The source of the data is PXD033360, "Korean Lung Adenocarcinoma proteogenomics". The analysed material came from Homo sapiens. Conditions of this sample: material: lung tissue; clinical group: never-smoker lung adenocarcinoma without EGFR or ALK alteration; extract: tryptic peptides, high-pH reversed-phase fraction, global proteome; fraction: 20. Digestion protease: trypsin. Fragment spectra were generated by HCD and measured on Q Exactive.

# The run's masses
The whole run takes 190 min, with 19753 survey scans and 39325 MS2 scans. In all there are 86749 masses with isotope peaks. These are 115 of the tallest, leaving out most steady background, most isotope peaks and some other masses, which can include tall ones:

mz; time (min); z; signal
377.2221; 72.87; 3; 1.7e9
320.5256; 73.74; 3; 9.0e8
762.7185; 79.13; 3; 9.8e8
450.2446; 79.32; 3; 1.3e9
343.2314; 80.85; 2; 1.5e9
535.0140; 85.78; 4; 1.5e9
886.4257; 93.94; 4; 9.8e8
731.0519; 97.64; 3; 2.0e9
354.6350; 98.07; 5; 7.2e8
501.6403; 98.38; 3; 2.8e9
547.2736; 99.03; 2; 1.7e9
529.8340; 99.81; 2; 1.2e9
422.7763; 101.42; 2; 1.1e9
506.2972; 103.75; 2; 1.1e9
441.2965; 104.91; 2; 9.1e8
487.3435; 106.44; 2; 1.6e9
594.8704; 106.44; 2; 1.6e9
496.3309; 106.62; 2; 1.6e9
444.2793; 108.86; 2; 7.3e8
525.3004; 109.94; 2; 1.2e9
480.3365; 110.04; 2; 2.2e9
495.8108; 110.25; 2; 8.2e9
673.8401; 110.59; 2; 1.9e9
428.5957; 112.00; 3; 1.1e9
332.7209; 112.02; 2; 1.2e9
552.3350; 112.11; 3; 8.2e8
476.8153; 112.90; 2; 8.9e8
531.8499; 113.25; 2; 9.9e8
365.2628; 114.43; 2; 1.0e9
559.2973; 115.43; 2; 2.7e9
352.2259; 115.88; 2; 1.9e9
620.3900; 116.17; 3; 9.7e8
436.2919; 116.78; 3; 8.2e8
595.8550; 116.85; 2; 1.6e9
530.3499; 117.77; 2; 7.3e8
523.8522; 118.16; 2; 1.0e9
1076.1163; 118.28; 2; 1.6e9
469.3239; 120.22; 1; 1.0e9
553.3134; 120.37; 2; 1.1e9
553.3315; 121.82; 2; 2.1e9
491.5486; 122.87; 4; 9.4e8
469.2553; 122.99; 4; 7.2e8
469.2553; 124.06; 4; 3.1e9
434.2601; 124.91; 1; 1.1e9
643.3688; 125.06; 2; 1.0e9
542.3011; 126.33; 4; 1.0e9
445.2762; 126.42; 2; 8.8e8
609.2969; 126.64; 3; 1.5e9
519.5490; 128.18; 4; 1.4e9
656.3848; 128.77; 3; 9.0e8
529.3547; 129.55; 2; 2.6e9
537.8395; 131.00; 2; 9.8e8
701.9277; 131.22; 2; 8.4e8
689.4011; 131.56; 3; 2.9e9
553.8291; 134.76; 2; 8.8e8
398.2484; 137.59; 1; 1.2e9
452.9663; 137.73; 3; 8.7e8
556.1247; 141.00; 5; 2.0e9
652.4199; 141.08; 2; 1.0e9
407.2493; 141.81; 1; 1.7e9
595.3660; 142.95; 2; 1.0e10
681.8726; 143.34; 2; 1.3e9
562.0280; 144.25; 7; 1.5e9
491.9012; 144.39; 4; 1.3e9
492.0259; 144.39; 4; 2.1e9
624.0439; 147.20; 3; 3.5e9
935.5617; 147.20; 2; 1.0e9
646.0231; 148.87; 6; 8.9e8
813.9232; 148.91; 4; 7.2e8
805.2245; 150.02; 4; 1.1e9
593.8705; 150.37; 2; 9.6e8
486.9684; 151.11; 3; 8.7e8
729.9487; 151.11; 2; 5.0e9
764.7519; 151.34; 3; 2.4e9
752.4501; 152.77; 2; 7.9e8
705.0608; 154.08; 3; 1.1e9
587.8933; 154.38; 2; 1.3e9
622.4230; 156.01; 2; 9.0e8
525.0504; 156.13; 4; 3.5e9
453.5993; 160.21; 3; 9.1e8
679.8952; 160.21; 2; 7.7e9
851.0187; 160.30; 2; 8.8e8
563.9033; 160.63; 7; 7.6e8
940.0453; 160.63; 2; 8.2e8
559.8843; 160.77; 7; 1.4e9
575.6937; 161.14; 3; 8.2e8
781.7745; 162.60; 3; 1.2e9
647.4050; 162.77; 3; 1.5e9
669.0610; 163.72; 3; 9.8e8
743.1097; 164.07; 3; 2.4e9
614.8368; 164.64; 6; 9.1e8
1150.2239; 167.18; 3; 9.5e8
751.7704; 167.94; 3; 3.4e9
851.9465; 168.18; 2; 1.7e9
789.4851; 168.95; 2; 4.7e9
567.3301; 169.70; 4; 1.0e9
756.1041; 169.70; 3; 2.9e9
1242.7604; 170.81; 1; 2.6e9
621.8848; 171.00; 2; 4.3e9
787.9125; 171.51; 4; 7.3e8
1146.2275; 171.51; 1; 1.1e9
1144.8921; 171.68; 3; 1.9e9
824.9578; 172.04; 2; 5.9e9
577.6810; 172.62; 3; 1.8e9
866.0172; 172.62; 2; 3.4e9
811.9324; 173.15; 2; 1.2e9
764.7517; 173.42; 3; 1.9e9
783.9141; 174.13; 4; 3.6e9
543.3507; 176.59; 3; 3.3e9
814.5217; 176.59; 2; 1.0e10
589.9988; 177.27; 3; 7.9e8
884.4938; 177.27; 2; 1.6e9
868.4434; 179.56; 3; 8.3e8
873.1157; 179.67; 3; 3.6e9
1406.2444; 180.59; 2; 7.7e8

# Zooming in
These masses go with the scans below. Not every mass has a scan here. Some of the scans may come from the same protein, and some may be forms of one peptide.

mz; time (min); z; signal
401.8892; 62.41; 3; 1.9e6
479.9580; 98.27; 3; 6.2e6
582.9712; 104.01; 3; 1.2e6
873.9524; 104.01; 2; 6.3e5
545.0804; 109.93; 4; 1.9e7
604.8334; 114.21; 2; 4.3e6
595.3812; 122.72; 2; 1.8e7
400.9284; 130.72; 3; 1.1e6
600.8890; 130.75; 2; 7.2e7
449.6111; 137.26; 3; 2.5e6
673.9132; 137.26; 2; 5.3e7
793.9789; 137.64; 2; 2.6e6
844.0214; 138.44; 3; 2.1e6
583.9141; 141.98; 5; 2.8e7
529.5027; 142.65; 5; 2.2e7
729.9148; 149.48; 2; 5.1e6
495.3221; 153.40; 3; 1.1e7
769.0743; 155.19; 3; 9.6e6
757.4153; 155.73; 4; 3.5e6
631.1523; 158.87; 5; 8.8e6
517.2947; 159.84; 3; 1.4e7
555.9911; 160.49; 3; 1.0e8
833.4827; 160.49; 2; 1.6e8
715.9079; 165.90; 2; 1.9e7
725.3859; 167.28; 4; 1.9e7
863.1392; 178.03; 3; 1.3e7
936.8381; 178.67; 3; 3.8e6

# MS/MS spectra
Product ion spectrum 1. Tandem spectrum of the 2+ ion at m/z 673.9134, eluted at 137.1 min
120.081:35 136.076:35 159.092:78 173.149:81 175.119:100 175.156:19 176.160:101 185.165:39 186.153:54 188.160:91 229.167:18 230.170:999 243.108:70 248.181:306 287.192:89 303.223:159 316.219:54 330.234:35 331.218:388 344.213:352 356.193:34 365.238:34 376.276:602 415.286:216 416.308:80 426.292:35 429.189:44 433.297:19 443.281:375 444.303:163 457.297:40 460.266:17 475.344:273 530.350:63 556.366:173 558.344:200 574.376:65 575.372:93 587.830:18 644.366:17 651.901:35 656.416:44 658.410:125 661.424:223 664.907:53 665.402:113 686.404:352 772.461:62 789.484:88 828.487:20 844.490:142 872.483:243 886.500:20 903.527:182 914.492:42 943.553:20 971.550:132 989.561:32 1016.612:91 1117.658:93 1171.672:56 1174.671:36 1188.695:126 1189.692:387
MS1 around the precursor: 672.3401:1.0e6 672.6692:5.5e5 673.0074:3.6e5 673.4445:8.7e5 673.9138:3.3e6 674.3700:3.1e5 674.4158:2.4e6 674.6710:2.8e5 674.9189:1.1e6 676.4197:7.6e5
Best match: [+229.1629]-TINQWVK[+229.1629] (confident, 99%)
Assignments: 159.092 = Imm-W, 230.170 = cleaved tag, 243.108 = int. NQ, 303.223 = a1, 331.218 = b1, 356.193 = int. INQ, 376.276 = y1, 416.308 = a2, 426.292 = b2-H2O, 429.189 = int. NQW, 444.303 = b2, 475.344 = y2, 530.350 = a3, 558.344 = b3, 658.410 = a4, 661.424 = y3, 664.907 = p-H2O^2+, 665.402 = p-NH3^2+, 686.404 = b4, 772.461 = y4-NH3, 789.484 = y4, 844.490 = a5, 872.483 = b5, 886.500 = y5-NH3, 903.527 = y5, 943.553 = a6, 971.550 = b6, 1016.612 = y6

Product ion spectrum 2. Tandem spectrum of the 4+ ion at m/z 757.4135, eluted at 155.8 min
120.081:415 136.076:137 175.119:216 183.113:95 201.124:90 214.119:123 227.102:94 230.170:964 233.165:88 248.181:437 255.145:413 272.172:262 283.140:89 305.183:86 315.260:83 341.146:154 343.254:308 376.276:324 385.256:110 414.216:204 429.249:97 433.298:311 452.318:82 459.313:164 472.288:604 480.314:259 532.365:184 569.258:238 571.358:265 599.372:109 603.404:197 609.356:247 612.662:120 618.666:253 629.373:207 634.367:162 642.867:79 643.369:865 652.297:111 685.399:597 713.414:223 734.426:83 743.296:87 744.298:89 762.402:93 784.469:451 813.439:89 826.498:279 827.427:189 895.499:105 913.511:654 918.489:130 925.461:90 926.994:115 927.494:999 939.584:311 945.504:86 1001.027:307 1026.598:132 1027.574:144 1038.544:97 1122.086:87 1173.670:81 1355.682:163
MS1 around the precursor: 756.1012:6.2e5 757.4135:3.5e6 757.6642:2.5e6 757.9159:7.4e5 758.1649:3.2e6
Best match: [+229.1629]-LHEW[+31.9898]TK[+229.1629]PENLDFIEVNVSLPR (fairly confident, 90%)
Assignments: 120.081 = Imm-F, 175.119 = y1, 183.113 = int. SL-H2O, 201.124 = int. SL, 214.119 = int. VN, 227.102 = int. PE, 230.170 = cleaved tag, 255.145 = y2-NH3, 272.172 = y2, 305.183 = b3^2+, 315.260 = a1, 341.146 = int. PEN, 343.254 = b1, 385.256 = y3, 414.216 = b4^2+, 429.249 = b6^3+, 452.318 = a2, 459.313 = int. TK[+229.1629], 472.288 = y4, 480.314 = b2, 569.258 = int. PENLD, 571.358 = y5, 609.356 = b3, 618.666 = b11^3+, 634.367 = b6-H2O^2+, 643.369 = b6^2+, 685.399 = y6, 784.469 = y7, 813.439 = b9^2+, 827.427 = b4, 895.499 = y8-H2O, 913.511 = y8, 918.489 = b11-H2O^2+, 927.494 = b11^2+, 1001.027 = b12^2+, 1026.598 = y9, 1122.086 = b14^2+, 1173.670 = y10

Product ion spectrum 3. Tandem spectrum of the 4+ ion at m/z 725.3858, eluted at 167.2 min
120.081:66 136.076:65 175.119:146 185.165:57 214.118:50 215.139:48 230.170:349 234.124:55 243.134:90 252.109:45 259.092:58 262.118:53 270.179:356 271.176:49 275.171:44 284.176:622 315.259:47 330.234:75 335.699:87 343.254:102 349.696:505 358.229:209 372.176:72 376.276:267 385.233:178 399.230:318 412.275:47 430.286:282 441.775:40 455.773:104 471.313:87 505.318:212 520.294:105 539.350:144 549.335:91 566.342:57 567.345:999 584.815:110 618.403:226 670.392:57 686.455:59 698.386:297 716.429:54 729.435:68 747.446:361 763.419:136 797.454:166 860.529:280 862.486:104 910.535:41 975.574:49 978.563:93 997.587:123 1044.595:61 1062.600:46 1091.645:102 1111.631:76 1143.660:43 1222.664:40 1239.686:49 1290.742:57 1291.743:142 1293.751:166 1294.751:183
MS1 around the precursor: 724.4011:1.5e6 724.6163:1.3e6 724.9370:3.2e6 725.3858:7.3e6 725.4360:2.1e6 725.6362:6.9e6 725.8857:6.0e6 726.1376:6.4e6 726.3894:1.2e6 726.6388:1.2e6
Best match: [+229.1629]-ISHMVIEEVNFMQNHLEIEK[+229.1629] (confident, 99%)
Assignments: 120.081 = Imm-F, 214.118 = int. VN, 215.139 = int. IE-CO, 230.170 = cleaved tag, 234.124 = int. NF-CO, 243.134 = int. IE, 252.109 = int. NH, 259.092 = int. EE, 262.118 = int. NF, 275.171 = b3-H2O^2+, 284.176 = b3^2+, 315.259 = a1, 343.254 = b1, 349.696 = b4^2+, 372.176 = int. IEE, 376.276 = y1, 399.230 = b5^2+, 412.275 = b2-H2O, 430.286 = b2, 455.773 = b6^2+, 505.318 = y2, 520.294 = b7^2+, 539.350 = a3, 549.335 = b3-H2O, 567.345 = b3, 584.815 = b8^2+, 618.403 = y3, 670.392 = a4, 698.386 = b4, 729.435 = y4-H2O, 747.446 = y4, 797.454 = b5, 860.529 = y5, 910.535 = b6, 997.587 = y6, 1111.631 = y7, 1222.664 = y8-NH3, 1239.686 = y8

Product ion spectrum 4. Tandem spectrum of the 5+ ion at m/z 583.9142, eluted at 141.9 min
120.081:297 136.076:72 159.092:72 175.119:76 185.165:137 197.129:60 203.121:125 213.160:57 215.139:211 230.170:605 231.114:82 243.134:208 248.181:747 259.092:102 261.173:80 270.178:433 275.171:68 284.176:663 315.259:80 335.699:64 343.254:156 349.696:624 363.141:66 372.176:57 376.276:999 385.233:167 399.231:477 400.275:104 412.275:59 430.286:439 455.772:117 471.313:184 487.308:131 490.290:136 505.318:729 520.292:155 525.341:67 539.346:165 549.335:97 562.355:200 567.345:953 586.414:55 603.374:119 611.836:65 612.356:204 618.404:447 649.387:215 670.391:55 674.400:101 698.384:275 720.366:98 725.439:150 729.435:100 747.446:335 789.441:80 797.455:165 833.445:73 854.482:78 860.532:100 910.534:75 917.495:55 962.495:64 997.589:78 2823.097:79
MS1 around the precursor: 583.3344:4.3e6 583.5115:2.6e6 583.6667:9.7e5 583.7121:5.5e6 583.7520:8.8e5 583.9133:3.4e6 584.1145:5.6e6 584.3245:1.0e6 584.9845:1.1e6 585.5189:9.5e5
Best match: [+229.1629]-ISHMVIEEVNFM[+15.9949]QNHLEIEK[+229.1629] as its M+1 isotope (leaning, 80%)
Assignments: 120.081 = Imm-F, 185.165 = int. VI-CO, 203.121 = int. MV-CO, 213.160 = int. VI, 215.139 = int. IE-CO, 230.170 = cleaved tag, 231.114 = int. MV, 243.134 = int. IE, 259.092 = int. EE, 275.171 = b3-H2O^2+, 284.176 = b3^2+, 315.259 = a1, 343.254 = b1, 349.696 = b4^2+, 372.176 = int. IEE, 376.276 = y1, 399.231 = b5^2+, 412.275 = b2-H2O, 430.286 = b2, 455.772 = b6^2+, 487.308 = y2-H2O, 490.290 = y6-H2O^2+, 505.318 = y2, 520.292 = b7^2+, 539.346 = a3, 549.335 = b3-H2O, 567.345 = b3, 611.836 = y8-NH3^2+, 618.404 = y3, 670.391 = a4, 698.384 = b4, 729.435 = y4-H2O, 747.446 = y4, 797.455 = b5, 860.532 = y5, 910.534 = b6, 997.589 = y6

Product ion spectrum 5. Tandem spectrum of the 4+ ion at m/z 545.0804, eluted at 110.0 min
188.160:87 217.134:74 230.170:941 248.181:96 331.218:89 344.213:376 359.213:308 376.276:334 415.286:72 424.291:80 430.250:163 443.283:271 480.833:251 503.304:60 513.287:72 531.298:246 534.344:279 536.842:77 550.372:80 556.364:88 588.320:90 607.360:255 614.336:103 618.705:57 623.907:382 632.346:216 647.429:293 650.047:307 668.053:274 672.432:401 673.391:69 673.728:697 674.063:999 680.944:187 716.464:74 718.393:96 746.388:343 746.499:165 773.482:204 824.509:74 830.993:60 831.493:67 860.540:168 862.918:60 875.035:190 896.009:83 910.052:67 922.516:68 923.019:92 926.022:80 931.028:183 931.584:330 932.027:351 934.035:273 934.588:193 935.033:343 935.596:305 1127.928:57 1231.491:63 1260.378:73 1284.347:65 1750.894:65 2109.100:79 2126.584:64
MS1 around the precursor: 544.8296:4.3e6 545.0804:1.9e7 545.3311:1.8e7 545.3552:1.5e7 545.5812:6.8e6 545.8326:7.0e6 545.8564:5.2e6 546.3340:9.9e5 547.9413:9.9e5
Best match: [+229.1629]-EATTNAPFRLNK[+229.1629]K[+229.1629] (confident, 99%)
Assignments: 230.170 = cleaved tag, 331.218 = a1, 359.213 = b1, 376.276 = y1, 424.291 = y3^2+, 430.250 = b2, 480.833 = y4^2+, 503.304 = a3, 513.287 = b3-H2O, 531.298 = b3, 550.372 = y5-NH3^2+, 614.336 = b4-H2O, 623.907 = y6-NH3^2+, 632.346 = b4, 672.432 = y7-NH3^2+, 680.944 = y7^2+, 716.464 = y8^2+, 718.393 = a5, 746.388 = b5, 773.482 = y9^2+, 910.052 = y12^2+

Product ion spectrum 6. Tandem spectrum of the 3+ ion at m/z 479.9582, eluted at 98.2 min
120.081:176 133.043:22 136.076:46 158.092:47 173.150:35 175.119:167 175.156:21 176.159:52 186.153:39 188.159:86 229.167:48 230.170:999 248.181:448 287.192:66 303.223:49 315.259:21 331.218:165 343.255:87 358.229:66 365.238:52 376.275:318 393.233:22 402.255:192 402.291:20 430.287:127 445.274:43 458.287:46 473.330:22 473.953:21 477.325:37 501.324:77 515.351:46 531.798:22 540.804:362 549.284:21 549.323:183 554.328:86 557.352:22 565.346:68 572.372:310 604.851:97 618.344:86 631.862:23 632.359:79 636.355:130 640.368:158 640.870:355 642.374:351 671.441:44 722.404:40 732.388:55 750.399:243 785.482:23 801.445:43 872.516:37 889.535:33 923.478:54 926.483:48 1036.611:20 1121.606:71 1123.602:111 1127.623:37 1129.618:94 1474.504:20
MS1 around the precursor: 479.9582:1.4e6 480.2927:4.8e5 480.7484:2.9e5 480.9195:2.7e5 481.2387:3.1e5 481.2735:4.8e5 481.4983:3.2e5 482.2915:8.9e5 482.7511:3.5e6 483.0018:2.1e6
Best match: [+229.1629]-TAFSNVGRK[+229.1629] (confident, 99%)
Assignments: 120.081 = Imm-F, 230.170 = cleaved tag, 303.223 = a1, 331.218 = b1, 376.275 = y1, 402.255 = b2, 445.274 = y6^2+, 473.953 = p-H2O^3+, 515.351 = y2-NH3, 531.798 = b8^2+, 549.323 = b3, 554.328 = y8^2+, 572.372 = y3-NH3, 618.344 = b4-H2O, 636.355 = b4, 671.441 = y4-NH3, 722.404 = a5, 732.388 = b5-H2O, 750.399 = b5, 785.482 = y5-NH3, 872.516 = y6-NH3, 889.535 = y6, 1036.611 = y7

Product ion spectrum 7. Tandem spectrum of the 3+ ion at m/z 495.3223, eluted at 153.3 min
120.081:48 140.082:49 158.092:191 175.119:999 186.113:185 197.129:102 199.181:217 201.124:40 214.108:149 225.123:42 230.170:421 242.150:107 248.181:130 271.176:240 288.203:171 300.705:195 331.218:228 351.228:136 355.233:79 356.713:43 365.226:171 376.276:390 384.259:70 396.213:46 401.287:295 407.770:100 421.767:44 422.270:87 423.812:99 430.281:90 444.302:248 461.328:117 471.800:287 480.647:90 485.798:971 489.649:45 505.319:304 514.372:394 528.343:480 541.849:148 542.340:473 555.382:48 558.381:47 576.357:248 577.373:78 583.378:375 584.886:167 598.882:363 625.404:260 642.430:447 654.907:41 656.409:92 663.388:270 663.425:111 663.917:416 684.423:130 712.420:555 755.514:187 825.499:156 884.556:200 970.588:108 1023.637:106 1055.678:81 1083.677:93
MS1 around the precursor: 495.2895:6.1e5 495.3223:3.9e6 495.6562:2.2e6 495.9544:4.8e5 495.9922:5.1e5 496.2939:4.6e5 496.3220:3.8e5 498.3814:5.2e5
Best match: [+229.1629]-TLREIQILLR (confident, 99%)
Assignments: 158.092 = y1-NH3, 175.119 = y1, 230.170 = cleaved tag, 242.150 = int. IQ, 271.176 = y2-NH3, 288.203 = y2, 300.705 = b3^2+, 331.218 = b1, 355.233 = int. IQI, 356.713 = b4-NH3^2+, 365.226 = b4^2+, 384.259 = y3-NH3, 401.287 = y3, 421.767 = b5^2+, 444.302 = b2, 485.798 = b6^2+, 489.649 = p-NH3^3+, 514.372 = y4, 542.340 = b7^2+, 577.373 = y9^2+, 583.378 = b3-NH3, 598.882 = b8^2+, 625.404 = y5-NH3, 642.430 = y5, 712.420 = b4-NH3, 755.514 = y6, 825.499 = b5-NH3, 884.556 = y7, 970.588 = b6, 1023.637 = y8-NH3, 1055.678 = a7, 1083.677 = b7

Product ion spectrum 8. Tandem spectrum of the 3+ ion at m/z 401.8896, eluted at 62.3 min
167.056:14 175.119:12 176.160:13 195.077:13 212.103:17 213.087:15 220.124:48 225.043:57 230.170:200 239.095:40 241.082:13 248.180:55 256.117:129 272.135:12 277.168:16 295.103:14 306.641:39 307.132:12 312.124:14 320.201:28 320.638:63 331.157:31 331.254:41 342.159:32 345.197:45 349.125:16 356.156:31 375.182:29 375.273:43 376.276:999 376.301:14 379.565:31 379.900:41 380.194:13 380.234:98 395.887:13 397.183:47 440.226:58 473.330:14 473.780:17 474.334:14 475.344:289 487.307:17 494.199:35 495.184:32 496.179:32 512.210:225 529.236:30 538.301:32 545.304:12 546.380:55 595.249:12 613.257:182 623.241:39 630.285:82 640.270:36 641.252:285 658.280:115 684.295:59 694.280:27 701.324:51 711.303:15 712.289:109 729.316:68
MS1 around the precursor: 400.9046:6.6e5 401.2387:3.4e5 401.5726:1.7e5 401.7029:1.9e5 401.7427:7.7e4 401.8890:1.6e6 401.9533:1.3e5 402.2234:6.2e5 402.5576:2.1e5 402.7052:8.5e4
Best match: QERDEAVK[+229.1629] (confident, 99%)
Assignments: 230.170 = cleaved tag, 241.082 = b2-NH3, 256.117 = b4-H2O^2+, 272.135 = int. RD, 320.638 = b5-H2O^2+, 356.156 = b6-H2O^2+, 376.276 = y1, 395.887 = p-H2O^3+, 397.183 = b3-NH3, 473.780 = y6^2+, 475.344 = y2, 512.210 = b4-NH3, 529.236 = b4, 538.301 = y7^2+, 546.380 = y3, 630.285 = a5, 640.270 = b5-H2O, 641.252 = b5-NH3, 658.280 = b5, 701.324 = a6, 711.303 = b6-H2O, 712.289 = b6-NH3, 729.316 = b6

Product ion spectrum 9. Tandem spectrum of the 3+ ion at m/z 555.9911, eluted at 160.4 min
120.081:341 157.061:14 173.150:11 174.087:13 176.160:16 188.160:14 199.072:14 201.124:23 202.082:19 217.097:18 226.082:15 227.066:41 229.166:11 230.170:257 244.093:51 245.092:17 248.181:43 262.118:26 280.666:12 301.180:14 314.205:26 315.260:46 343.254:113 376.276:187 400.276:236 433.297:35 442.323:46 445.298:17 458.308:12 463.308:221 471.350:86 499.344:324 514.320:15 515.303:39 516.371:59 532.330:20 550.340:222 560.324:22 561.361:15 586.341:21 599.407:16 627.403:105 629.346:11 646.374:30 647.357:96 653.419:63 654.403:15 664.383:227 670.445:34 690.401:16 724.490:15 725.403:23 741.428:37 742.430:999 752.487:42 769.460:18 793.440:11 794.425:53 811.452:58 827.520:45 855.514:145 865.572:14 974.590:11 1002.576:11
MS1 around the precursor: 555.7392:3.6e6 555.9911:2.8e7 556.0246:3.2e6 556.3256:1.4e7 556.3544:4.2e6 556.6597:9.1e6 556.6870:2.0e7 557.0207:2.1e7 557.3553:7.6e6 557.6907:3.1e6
Best match: [+229.1629]-LGVQDLFNSSK[+229.1629] (confident, 99%)
Assignments: 120.081 = Imm-F, 174.087 = int. NS-CO, 202.082 = int. NS, 230.170 = cleaved tag, 244.093 = int. QD, 262.118 = int. FN, 315.260 = a1, 343.254 = b1, 376.276 = y1, 400.276 = b2, 445.298 = y2-H2O, 463.308 = y2, 471.350 = a3, 499.344 = b3, 532.330 = y3-H2O, 550.340 = y3, 599.407 = a4, 627.403 = b4, 646.374 = y4-H2O, 647.357 = y4-NH3, 664.383 = y4, 725.403 = b5-NH3, 742.430 = b5, 793.440 = y5-H2O, 794.425 = y5-NH3, 811.452 = y5, 827.520 = a6, 855.514 = b6, 974.590 = a7, 1002.576 = b7

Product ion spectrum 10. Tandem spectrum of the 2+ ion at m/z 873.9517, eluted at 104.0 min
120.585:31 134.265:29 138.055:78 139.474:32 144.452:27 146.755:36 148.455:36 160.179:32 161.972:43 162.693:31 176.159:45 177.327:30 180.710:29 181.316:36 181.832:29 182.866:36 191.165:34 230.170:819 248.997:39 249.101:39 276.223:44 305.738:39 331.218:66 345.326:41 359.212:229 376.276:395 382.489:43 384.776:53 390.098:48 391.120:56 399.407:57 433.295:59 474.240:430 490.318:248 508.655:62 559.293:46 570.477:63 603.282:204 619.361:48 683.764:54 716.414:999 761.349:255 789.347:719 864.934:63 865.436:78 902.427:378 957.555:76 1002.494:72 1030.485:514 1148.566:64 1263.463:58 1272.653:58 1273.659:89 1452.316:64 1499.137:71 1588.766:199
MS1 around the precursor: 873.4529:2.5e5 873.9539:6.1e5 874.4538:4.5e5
Best match: [+229.1629]-EDEGEIQPENK[+229.1629] as its M+1 isotope (confident, 99%)
Assignments: 230.170 = cleaved tag, 331.218 = a1, 359.212 = b1, 376.276 = y1, 474.240 = b2, 490.318 = y2, 603.282 = b3, 619.361 = y3, 716.414 = y4, 761.349 = a5, 789.347 = b5, 864.934 = p-NH3^2+, 865.436 = p-NH3^2+ M+1, 902.427 = b6, 957.555 = y6, 1002.494 = a7, 1030.485 = b7, 1272.653 = y9, 1273.659 = y9 M+1

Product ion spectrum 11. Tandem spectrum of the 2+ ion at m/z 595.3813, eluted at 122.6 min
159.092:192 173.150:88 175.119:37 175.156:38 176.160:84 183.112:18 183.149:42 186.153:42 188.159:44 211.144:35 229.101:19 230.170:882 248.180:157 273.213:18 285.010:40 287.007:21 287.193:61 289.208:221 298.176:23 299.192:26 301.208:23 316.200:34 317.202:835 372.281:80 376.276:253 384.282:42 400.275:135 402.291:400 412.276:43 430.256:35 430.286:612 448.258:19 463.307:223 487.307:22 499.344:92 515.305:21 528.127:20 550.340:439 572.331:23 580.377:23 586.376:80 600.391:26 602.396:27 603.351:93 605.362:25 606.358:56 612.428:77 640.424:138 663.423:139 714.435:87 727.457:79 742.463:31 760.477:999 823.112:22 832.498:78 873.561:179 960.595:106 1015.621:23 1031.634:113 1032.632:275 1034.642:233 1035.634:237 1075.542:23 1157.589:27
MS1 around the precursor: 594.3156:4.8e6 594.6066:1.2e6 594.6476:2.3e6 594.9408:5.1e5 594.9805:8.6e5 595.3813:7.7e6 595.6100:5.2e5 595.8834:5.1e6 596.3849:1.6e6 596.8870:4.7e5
Best match: [+229.1629]-SLPLSSK[+229.1629] (confident, 99%)
Assignments: 183.149 = int. LP-CO, 211.144 = int. LP, 230.170 = cleaved tag, 289.208 = a1, 298.176 = int. PLS, 317.202 = b1, 376.276 = y1, 402.291 = a2, 412.276 = b2-H2O, 430.286 = b2, 463.307 = y2, 499.344 = a3, 550.340 = y3, 586.376 = p-H2O^2+, 612.428 = a4, 640.424 = b4, 663.423 = y4, 727.457 = b5, 742.463 = y5-H2O, 760.477 = y5, 873.561 = y6

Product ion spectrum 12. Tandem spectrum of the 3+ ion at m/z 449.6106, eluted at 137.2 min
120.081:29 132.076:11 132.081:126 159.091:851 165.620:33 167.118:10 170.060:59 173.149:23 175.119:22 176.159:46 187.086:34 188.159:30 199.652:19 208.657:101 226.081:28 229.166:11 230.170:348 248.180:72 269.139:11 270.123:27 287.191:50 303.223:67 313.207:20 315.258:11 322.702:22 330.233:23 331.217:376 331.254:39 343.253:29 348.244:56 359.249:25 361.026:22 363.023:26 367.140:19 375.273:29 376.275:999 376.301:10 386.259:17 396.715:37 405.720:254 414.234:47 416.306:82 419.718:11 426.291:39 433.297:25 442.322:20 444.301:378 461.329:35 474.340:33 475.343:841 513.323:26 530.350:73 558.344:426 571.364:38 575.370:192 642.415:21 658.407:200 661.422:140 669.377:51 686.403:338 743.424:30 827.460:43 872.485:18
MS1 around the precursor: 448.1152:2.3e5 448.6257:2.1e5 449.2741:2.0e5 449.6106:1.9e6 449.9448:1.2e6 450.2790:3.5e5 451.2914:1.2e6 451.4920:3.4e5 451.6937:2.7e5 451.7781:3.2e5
The same neutral mass as scan 1, in a different charge state and at about the same time. Shared peaks include scan 1's b1, b2, b3, b4, b5, y1, y2 and y3.
Best match: [+229.1629]-TINQWVK[+229.1629] (confident, 99%)
Assignments: 159.091 = Imm-W, 230.170 = cleaved tag, 303.223 = a1, 322.702 = y3-NH3^2+, 331.217 = b1, 359.249 = y1-NH3, 376.275 = y1, 416.306 = a2, 426.291 = b2-H2O, 444.301 = b2, 475.343 = y2, 530.350 = a3, 558.344 = b3, 658.407 = a4, 661.422 = y3, 669.377 = b4-NH3, 686.403 = b4, 872.485 = b5

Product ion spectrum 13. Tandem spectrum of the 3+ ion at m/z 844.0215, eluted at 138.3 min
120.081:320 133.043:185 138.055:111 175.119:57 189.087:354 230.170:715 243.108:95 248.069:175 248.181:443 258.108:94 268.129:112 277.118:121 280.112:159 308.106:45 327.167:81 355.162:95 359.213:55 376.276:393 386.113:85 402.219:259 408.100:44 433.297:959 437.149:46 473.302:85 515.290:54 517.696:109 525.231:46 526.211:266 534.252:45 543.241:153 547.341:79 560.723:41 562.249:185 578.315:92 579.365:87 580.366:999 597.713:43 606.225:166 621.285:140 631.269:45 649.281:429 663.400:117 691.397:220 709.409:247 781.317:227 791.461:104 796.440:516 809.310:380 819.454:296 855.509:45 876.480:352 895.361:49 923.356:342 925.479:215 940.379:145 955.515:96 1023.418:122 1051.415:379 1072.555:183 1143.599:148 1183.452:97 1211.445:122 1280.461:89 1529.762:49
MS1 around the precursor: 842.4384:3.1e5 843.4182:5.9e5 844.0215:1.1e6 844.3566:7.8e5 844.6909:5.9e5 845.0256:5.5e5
Best match: [+229.1629]-GDC[+57.0215]SC[+57.0215]NQC[+57.0215]SC[+57.0215]FESEFGK[+229.1629] (confident, 99%)
Assignments: 120.081 = Imm-F, 133.043 = Imm-C(cam), 230.170 = cleaved tag, 243.108 = int. NQ, 248.069 = int. C[+57.0215]S, 277.118 = int. FE, 280.112 = int. C[+57.0215]F-CO, 308.106 = int. C[+57.0215]F, 376.276 = y1, 402.219 = b2, 408.100 = int. C[+57.0215]SC[+57.0215], 433.297 = y2, 437.149 = int. C[+57.0215]FE, 534.252 = a3, 562.249 = b3, 580.366 = y3, 621.285 = a4, 631.269 = b4-H2O, 649.281 = b4, 691.397 = y4-H2O, 709.409 = y4, 781.317 = a5, 796.440 = y5, 809.310 = b5, 895.361 = a6, 923.356 = b6, 925.479 = y6, 1023.418 = a7, 1051.415 = b7, 1072.555 = y7, 1183.452 = a8, 1211.445 = b8, 1280.461 = b9-H2O

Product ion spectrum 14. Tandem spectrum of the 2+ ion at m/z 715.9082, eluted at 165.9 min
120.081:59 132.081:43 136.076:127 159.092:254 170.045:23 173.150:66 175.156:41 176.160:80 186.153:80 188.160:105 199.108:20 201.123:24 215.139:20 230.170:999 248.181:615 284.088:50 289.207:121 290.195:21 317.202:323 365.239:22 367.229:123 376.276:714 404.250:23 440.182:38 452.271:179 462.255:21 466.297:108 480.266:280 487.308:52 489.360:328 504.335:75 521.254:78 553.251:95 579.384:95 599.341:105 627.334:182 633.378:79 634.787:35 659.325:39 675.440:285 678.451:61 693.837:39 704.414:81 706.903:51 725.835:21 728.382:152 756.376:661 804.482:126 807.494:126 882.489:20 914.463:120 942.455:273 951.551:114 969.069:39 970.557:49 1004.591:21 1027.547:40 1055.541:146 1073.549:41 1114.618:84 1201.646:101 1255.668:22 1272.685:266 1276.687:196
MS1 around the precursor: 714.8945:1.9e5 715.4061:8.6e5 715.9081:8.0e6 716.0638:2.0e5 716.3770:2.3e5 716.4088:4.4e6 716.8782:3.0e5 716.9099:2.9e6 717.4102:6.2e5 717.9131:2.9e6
Best match: [+229.1629]-SYFEWLK[+229.1629] (confident, 99%)
Assignments: 120.081 = Imm-F, 136.076 = Imm-Y, 159.092 = Imm-W, 230.170 = cleaved tag, 289.207 = a1, 317.202 = b1, 376.276 = y1, 440.182 = int. YFE, 452.271 = a2, 462.255 = b2-H2O, 480.266 = b2, 489.360 = y2, 599.341 = a3, 627.334 = b3, 675.440 = y3, 706.903 = p-H2O^2+, 728.382 = a4, 756.376 = b4, 804.482 = y4, 914.463 = a5, 942.455 = b5, 951.551 = y5, 1027.547 = a6, 1055.541 = b6, 1114.618 = y6

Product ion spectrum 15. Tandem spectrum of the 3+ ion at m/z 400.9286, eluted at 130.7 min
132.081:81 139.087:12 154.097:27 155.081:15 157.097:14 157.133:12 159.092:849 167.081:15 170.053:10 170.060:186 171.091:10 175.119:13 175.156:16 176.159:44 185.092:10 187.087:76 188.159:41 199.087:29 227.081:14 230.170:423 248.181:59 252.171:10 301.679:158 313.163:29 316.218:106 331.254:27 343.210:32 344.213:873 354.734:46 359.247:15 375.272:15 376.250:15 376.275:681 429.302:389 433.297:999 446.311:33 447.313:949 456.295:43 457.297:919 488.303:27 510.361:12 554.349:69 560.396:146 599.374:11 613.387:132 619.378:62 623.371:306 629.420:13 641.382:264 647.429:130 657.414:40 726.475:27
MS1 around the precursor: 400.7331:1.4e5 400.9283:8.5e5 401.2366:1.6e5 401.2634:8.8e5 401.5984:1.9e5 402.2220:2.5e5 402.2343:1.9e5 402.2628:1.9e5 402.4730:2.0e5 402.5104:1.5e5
Best match: [+229.1629]-NLPSLAK[+229.1629] (confident, 99%)
Assignments: 157.097 = int. PS-CO, 167.081 = int. PS-H2O, 185.092 = int. PS, 230.170 = cleaved tag, 316.218 = a1, 344.213 = b1, 359.247 = y1-NH3, 376.275 = y1, 429.302 = a2, 447.313 = y2, 457.297 = b2, 554.349 = b3, 560.396 = y3, 613.387 = a4, 623.371 = b4-H2O, 629.420 = y4-H2O, 641.382 = b4, 647.429 = y4, 726.475 = y5-H2O

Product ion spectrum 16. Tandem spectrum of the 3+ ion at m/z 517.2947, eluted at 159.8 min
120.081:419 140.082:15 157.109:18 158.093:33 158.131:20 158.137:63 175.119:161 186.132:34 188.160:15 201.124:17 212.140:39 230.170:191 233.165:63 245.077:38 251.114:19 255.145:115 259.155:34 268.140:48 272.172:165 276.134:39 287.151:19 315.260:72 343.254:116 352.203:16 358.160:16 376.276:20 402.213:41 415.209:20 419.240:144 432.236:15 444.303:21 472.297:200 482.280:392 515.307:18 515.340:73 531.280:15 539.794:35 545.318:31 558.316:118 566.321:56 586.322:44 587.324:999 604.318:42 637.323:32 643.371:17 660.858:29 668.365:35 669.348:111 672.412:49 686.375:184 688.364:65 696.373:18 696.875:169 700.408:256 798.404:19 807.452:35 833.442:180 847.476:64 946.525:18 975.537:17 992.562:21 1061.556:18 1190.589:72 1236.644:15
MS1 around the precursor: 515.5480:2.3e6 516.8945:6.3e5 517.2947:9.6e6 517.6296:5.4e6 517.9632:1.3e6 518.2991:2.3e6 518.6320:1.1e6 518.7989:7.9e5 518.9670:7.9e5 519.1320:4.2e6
Best match: [+229.1629]-LEDLFQRFPR (confident, 99%)
Assignments: 120.081 = Imm-F, 157.109 = y1-H2O, 158.093 = y1-NH3, 175.119 = y1, 230.170 = cleaved tag, 245.077 = int. ED, 255.145 = y2-NH3, 272.172 = y2, 276.134 = int. FQ, 315.260 = a1, 343.254 = b1, 352.203 = y5^2+, 358.160 = int. EDL, 402.213 = y3-NH3, 419.240 = y3, 432.236 = int. FQR, 444.303 = a2, 472.297 = b2, 482.280 = y7^2+, 531.280 = y8-NH3^2+, 539.794 = y8^2+, 545.318 = int. LFQR, 558.316 = y4-NH3, 566.321 = b7^2+, 587.324 = b3, 604.318 = y9^2+, 672.412 = a4, 686.375 = y5-NH3, 700.408 = b4, 833.442 = y6-NH3, 847.476 = b5, 946.525 = y7-NH3, 975.537 = b6, 1061.556 = y8-NH3, 1190.589 = y9-NH3

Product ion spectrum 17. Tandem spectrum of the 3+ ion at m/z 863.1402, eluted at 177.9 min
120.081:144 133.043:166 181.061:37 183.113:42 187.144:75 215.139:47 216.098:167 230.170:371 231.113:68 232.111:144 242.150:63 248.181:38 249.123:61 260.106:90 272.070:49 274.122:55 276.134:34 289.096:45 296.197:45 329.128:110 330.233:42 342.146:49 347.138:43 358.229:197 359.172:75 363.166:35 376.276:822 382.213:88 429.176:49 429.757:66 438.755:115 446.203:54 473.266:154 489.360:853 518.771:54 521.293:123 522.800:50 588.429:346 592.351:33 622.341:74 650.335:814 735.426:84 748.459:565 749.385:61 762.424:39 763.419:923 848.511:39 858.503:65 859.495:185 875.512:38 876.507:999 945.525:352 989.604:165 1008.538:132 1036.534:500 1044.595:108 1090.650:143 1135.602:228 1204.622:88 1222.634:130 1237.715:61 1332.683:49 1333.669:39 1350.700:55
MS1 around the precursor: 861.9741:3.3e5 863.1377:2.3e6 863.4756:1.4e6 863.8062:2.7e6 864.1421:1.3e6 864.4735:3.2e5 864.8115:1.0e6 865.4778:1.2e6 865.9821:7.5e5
Best match: [+229.1629]-QYEILC[+57.0215]VSQFTLQC[+57.0215]VLK[+229.1629] (confident, 99%)
Assignments: 120.081 = Imm-F, 133.043 = Imm-C(cam), 187.144 = int. TL-CO, 215.139 = int. TL, 216.098 = int. SQ, 230.170 = cleaved tag, 231.113 = int. FT-H2O, 232.111 = int. C[+57.0215]V-CO, 242.150 = int. LQ, 249.123 = int. FT, 260.106 = int. C[+57.0215]V, 274.122 = int. LC[+57.0215], 276.134 = int. QF, 289.096 = int. QC[+57.0215], 329.128 = int. C[+57.0215]VS-H2O, 330.233 = a1, 347.138 = int. C[+57.0215]VS, 358.229 = b1, 363.166 = int. SQF, 376.276 = y1, 489.360 = y2, 521.293 = b2, 588.429 = y3, 622.341 = a3, 650.335 = b3, 735.426 = a4, 748.459 = y4, 763.419 = b4, 848.511 = a5, 859.495 = y5-NH3, 876.507 = b5, 989.604 = y6, 1008.538 = a6, 1036.534 = b6, 1090.650 = y7, 1135.602 = b7, 1204.622 = b8-H2O, 1222.634 = b8, 1237.715 = y8, 1332.683 = b9-H2O, 1333.669 = b9-NH3, 1350.700 = b9

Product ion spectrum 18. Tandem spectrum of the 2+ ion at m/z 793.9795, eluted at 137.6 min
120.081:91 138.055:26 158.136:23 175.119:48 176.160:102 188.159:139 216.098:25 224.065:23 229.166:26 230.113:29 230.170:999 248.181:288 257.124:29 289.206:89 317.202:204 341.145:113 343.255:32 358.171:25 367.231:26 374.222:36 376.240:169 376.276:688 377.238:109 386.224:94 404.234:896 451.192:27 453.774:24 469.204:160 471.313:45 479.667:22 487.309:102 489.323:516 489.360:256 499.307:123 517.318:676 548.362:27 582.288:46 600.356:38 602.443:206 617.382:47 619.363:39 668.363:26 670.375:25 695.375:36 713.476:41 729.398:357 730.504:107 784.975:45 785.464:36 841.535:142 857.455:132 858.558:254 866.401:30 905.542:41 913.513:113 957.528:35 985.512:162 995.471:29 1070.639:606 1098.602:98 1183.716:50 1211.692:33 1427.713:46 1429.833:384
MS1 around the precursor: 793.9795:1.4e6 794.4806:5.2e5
Best match: [+229.1629]-SSIPDQQLLK[+229.1629] (confident, 99%)
Assignments: 230.170 = cleaved tag, 257.124 = int. QQ, 289.206 = a1, 317.202 = b1, 341.145 = int. PDQ, 376.240 = a2, 376.276 = y1, 386.224 = b2-H2O, 404.234 = b2, 469.204 = int. PDQQ, 489.323 = a3, 489.360 = y2, 499.307 = b3-H2O, 517.318 = b3, 582.288 = int. PDQQL, 602.443 = y3, 695.375 = int. PDQQLL, 713.476 = y4-NH3, 729.398 = b5, 730.504 = y4, 784.975 = p-H2O^2+, 785.464 = p-NH3^2+, 841.535 = y5-NH3, 857.455 = b6, 858.558 = y5, 985.512 = b7, 1070.639 = y7, 1098.602 = b8, 1183.716 = y8, 1211.692 = b9

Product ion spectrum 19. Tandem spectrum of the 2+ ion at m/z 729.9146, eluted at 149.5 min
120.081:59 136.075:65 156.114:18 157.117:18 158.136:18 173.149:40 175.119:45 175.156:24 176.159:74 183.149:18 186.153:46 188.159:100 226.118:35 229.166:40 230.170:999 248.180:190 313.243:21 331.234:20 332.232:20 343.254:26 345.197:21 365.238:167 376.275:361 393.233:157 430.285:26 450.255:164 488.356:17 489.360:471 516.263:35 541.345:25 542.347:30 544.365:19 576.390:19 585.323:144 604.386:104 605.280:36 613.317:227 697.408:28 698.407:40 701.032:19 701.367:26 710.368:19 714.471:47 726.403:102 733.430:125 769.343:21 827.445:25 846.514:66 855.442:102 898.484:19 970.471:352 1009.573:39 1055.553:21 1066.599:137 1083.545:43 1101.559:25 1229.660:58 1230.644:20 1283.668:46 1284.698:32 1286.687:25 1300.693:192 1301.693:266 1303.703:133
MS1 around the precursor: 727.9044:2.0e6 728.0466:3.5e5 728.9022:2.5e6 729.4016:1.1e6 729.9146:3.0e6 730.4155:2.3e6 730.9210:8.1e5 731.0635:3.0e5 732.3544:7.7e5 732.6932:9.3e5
Best match: [+229.1629]-YGYIEDLK[+229.1629] (confident, 99%)
Assignments: 136.075 = Imm-Y, 230.170 = cleaved tag, 365.238 = a1, 376.275 = y1, 393.233 = b1, 450.255 = b2, 489.360 = y2, 585.323 = a3, 604.386 = y3, 613.317 = b3, 698.407 = a4, 726.403 = b4, 733.430 = y4, 827.445 = a5, 846.514 = y5, 855.442 = b5, 970.471 = b6, 1009.573 = y6, 1055.553 = a7, 1066.599 = y7, 1083.545 = b7

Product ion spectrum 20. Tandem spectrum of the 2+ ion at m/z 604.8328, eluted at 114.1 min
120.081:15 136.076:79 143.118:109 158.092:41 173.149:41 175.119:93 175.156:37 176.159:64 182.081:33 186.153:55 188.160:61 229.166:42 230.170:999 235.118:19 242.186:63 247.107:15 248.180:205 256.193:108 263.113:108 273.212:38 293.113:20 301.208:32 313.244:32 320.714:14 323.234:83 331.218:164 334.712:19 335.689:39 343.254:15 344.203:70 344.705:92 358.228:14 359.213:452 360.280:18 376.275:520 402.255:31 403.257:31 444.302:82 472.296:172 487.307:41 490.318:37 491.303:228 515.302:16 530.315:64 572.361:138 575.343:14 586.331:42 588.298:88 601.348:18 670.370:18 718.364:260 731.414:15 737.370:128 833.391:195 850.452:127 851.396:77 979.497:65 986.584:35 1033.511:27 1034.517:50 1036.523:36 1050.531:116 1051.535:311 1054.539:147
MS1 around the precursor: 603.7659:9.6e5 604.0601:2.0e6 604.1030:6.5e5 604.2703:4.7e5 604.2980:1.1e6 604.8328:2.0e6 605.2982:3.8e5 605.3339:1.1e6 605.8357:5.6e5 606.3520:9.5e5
Best match: unidentified

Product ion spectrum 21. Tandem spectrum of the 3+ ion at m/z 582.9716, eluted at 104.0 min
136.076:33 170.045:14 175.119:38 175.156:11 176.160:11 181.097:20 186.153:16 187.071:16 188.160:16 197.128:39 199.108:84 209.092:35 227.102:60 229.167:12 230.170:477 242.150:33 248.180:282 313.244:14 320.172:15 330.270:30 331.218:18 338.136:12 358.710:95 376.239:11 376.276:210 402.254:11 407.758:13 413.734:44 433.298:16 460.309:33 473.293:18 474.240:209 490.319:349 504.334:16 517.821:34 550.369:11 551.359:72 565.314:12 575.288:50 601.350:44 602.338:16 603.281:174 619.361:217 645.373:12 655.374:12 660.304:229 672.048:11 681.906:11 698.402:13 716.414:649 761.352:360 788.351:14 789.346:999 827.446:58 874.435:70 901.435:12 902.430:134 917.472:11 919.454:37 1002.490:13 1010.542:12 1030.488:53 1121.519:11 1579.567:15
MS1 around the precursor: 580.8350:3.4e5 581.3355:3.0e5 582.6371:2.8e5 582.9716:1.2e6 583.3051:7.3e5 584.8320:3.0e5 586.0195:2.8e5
Best match: [+229.1629]-EDEGEIQPENK[+229.1629] as its M+1 isotope (confident, 99%)
Assignments: 187.071 = int. EG, 199.108 = int. PE-CO, 209.092 = int. PE-H2O, 227.102 = int. PE, 230.170 = cleaved tag, 242.150 = int. IQ, 331.218 = a1, 358.710 = y4^2+, 376.276 = y1, 413.734 = y5-H2O^2+, 473.293 = y2-NH3, 474.240 = b2, 490.319 = y2, 575.288 = a3, 601.350 = y3-H2O, 602.338 = y3-NH3, 603.281 = b3, 619.361 = y3, 660.304 = b4, 698.402 = y4-H2O, 716.414 = y4, 761.352 = a5, 789.346 = b5, 827.446 = y5-NH3, 874.435 = a6, 902.430 = b6, 1002.490 = a7, 1030.488 = b7

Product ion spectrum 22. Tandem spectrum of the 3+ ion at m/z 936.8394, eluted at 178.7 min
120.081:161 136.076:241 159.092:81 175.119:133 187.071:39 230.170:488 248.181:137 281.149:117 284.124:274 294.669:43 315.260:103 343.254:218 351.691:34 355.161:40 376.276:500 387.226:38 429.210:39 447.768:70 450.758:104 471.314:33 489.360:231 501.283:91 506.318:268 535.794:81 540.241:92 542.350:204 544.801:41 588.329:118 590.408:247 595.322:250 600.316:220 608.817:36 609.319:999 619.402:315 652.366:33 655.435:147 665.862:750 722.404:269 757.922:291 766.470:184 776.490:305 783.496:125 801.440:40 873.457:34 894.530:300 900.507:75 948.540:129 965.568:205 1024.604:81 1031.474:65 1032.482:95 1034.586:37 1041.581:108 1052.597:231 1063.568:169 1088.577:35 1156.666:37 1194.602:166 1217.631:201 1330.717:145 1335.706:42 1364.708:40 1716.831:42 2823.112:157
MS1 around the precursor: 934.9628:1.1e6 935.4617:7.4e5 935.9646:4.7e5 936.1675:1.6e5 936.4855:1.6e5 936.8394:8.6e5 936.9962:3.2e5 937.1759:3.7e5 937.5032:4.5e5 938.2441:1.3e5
Best match: [+229.1629]-RSDNVVTSELLAVMDGDWTLK[+229.1629] as its M+1 isotope (confident, 99%)
Assignments: 159.092 = Imm-W, 230.170 = cleaved tag, 294.669 = b3^2+, 351.691 = b4^2+, 376.276 = y1, 387.226 = int. VVTS, 450.758 = b6^2+, 489.360 = y2, 501.283 = b7^2+, 535.794 = b8-H2O^2+, 544.801 = b8^2+, 588.329 = b3, 590.408 = y3, 600.316 = b9-H2O^2+, 609.319 = b9^2+, 665.862 = b10^2+, 722.404 = b11^2+, 757.922 = b12^2+, 776.490 = y4, 801.440 = b5, 900.507 = b6, 948.540 = y6, 1063.568 = y7, 1194.602 = y8, 1217.631 = b9, 1330.717 = b10, 1364.708 = y10

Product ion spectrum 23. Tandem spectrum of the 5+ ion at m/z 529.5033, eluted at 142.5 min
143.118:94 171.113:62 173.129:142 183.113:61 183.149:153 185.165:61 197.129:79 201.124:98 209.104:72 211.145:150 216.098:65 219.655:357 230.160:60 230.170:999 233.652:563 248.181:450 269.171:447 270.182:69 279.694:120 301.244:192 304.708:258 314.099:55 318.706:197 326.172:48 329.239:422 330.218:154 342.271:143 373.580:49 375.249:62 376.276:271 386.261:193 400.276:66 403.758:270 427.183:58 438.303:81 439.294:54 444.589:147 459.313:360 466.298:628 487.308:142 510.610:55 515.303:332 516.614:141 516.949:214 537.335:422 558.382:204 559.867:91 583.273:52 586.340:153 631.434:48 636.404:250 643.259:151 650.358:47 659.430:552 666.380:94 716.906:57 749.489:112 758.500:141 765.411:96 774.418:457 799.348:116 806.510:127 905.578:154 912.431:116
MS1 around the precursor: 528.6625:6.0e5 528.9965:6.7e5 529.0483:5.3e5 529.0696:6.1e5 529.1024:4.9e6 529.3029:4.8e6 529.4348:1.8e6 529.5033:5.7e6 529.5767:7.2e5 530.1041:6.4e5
Best match: no reliable match

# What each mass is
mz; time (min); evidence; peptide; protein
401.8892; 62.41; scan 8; QERDEAVK[+229.1629]; SHTN1
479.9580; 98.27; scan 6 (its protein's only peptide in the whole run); [+229.1629]-TAFSNVGRK[+229.1629]; MTIF3 (rests on one peptide)
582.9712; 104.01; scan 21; [+229.1629]-EDEGEIQPENK[+229.1629] as its M+1 isotope; SHTN1
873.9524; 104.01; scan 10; [+229.1629]-EDEGEIQPENK[+229.1629] as its M+1 isotope; SHTN1
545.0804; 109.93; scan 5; [+229.1629]-EATTNAPFRLNK[+229.1629]K[+229.1629]; SERPINB1
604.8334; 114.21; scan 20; unassigned; -
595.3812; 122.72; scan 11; [+229.1629]-SLPLSSK[+229.1629]; ITGB5
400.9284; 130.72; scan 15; [+229.1629]-NLPSLAK[+229.1629]; LAD1
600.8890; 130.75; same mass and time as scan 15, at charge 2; [+229.1629]-NLPSLAK[+229.1629]; LAD1
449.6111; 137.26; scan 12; [+229.1629]-TINQWVK[+229.1629]; SERPINB1
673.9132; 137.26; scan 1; [+229.1629]-TINQWVK[+229.1629]; SERPINB1
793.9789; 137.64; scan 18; [+229.1629]-SSIPDQQLLK[+229.1629]; SHTN1
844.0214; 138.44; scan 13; [+229.1629]-GDC[+57.0215]SC[+57.0215]NQC[+57.0215]SC[+57.0215]FESEFGK[+229.1629]; ITGB5
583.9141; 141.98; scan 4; [+229.1629]-ISHMVIEEVNFM[+15.9949]QNHLEIEK[+229.1629] as its M+1 isotope (uncertain); SHTN1, if the peptide is right
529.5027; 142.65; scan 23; unassigned; -
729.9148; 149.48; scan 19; [+229.1629]-YGYIEDLK[+229.1629]; SERPINB1
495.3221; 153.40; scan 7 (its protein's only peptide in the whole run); [+229.1629]-TLREIQILLR; MAPK3 (rests on one peptide)
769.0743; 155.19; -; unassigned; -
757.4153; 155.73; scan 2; [+229.1629]-LHEW[+31.9898]TK[+229.1629]PENLDFIEVNVSLPR; SERPINB1
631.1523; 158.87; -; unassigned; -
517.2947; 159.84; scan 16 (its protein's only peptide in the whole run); [+229.1629]-LEDLFQRFPR; GDPD3 (rests on one peptide)
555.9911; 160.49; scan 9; [+229.1629]-LGVQDLFNSSK[+229.1629]; SERPINB1
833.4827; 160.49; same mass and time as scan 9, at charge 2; [+229.1629]-LGVQDLFNSSK[+229.1629]; SERPINB1
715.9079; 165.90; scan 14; [+229.1629]-SYFEWLK[+229.1629]; GLUD1 (or a close relative)
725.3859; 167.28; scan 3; [+229.1629]-ISHMVIEEVNFMQNHLEIEK[+229.1629]; SHTN1
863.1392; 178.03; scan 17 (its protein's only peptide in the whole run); [+229.1629]-QYEILC[+57.0215]VSQFTLQC[+57.0215]VLK[+229.1629]; DTD1 (rests on one peptide)
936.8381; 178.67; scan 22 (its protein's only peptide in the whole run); [+229.1629]-RSDNVVTSELLAVMDGDWTLK[+229.1629] as its M+1 isotope; PTGFRN (rests on one peptide)

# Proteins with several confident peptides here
- Scans 1, 2, 5, 9, 12 and 19: 5 peptides of Leukocyte elastase inhibitor (SERPINB1, P30740). These scans cover residues 131-137, 178-190, 206-213, 255-275 and 291-301 of its 379 residues.
- Scans 3, 8, 10, 18 and 21: 4 peptides of Shootin-1 (SHTN1, A0MZ66). These scans cover residues 43-50, 58-77, 255-264 and 606-616 of its 631 residues. Scan 4 may belong here too.
- Scans 11 and 13: 2 peptides of Integrin beta-5 (ITGB5, P18084). These scans cover residues 91-97 and 526-542 of its 799 residues.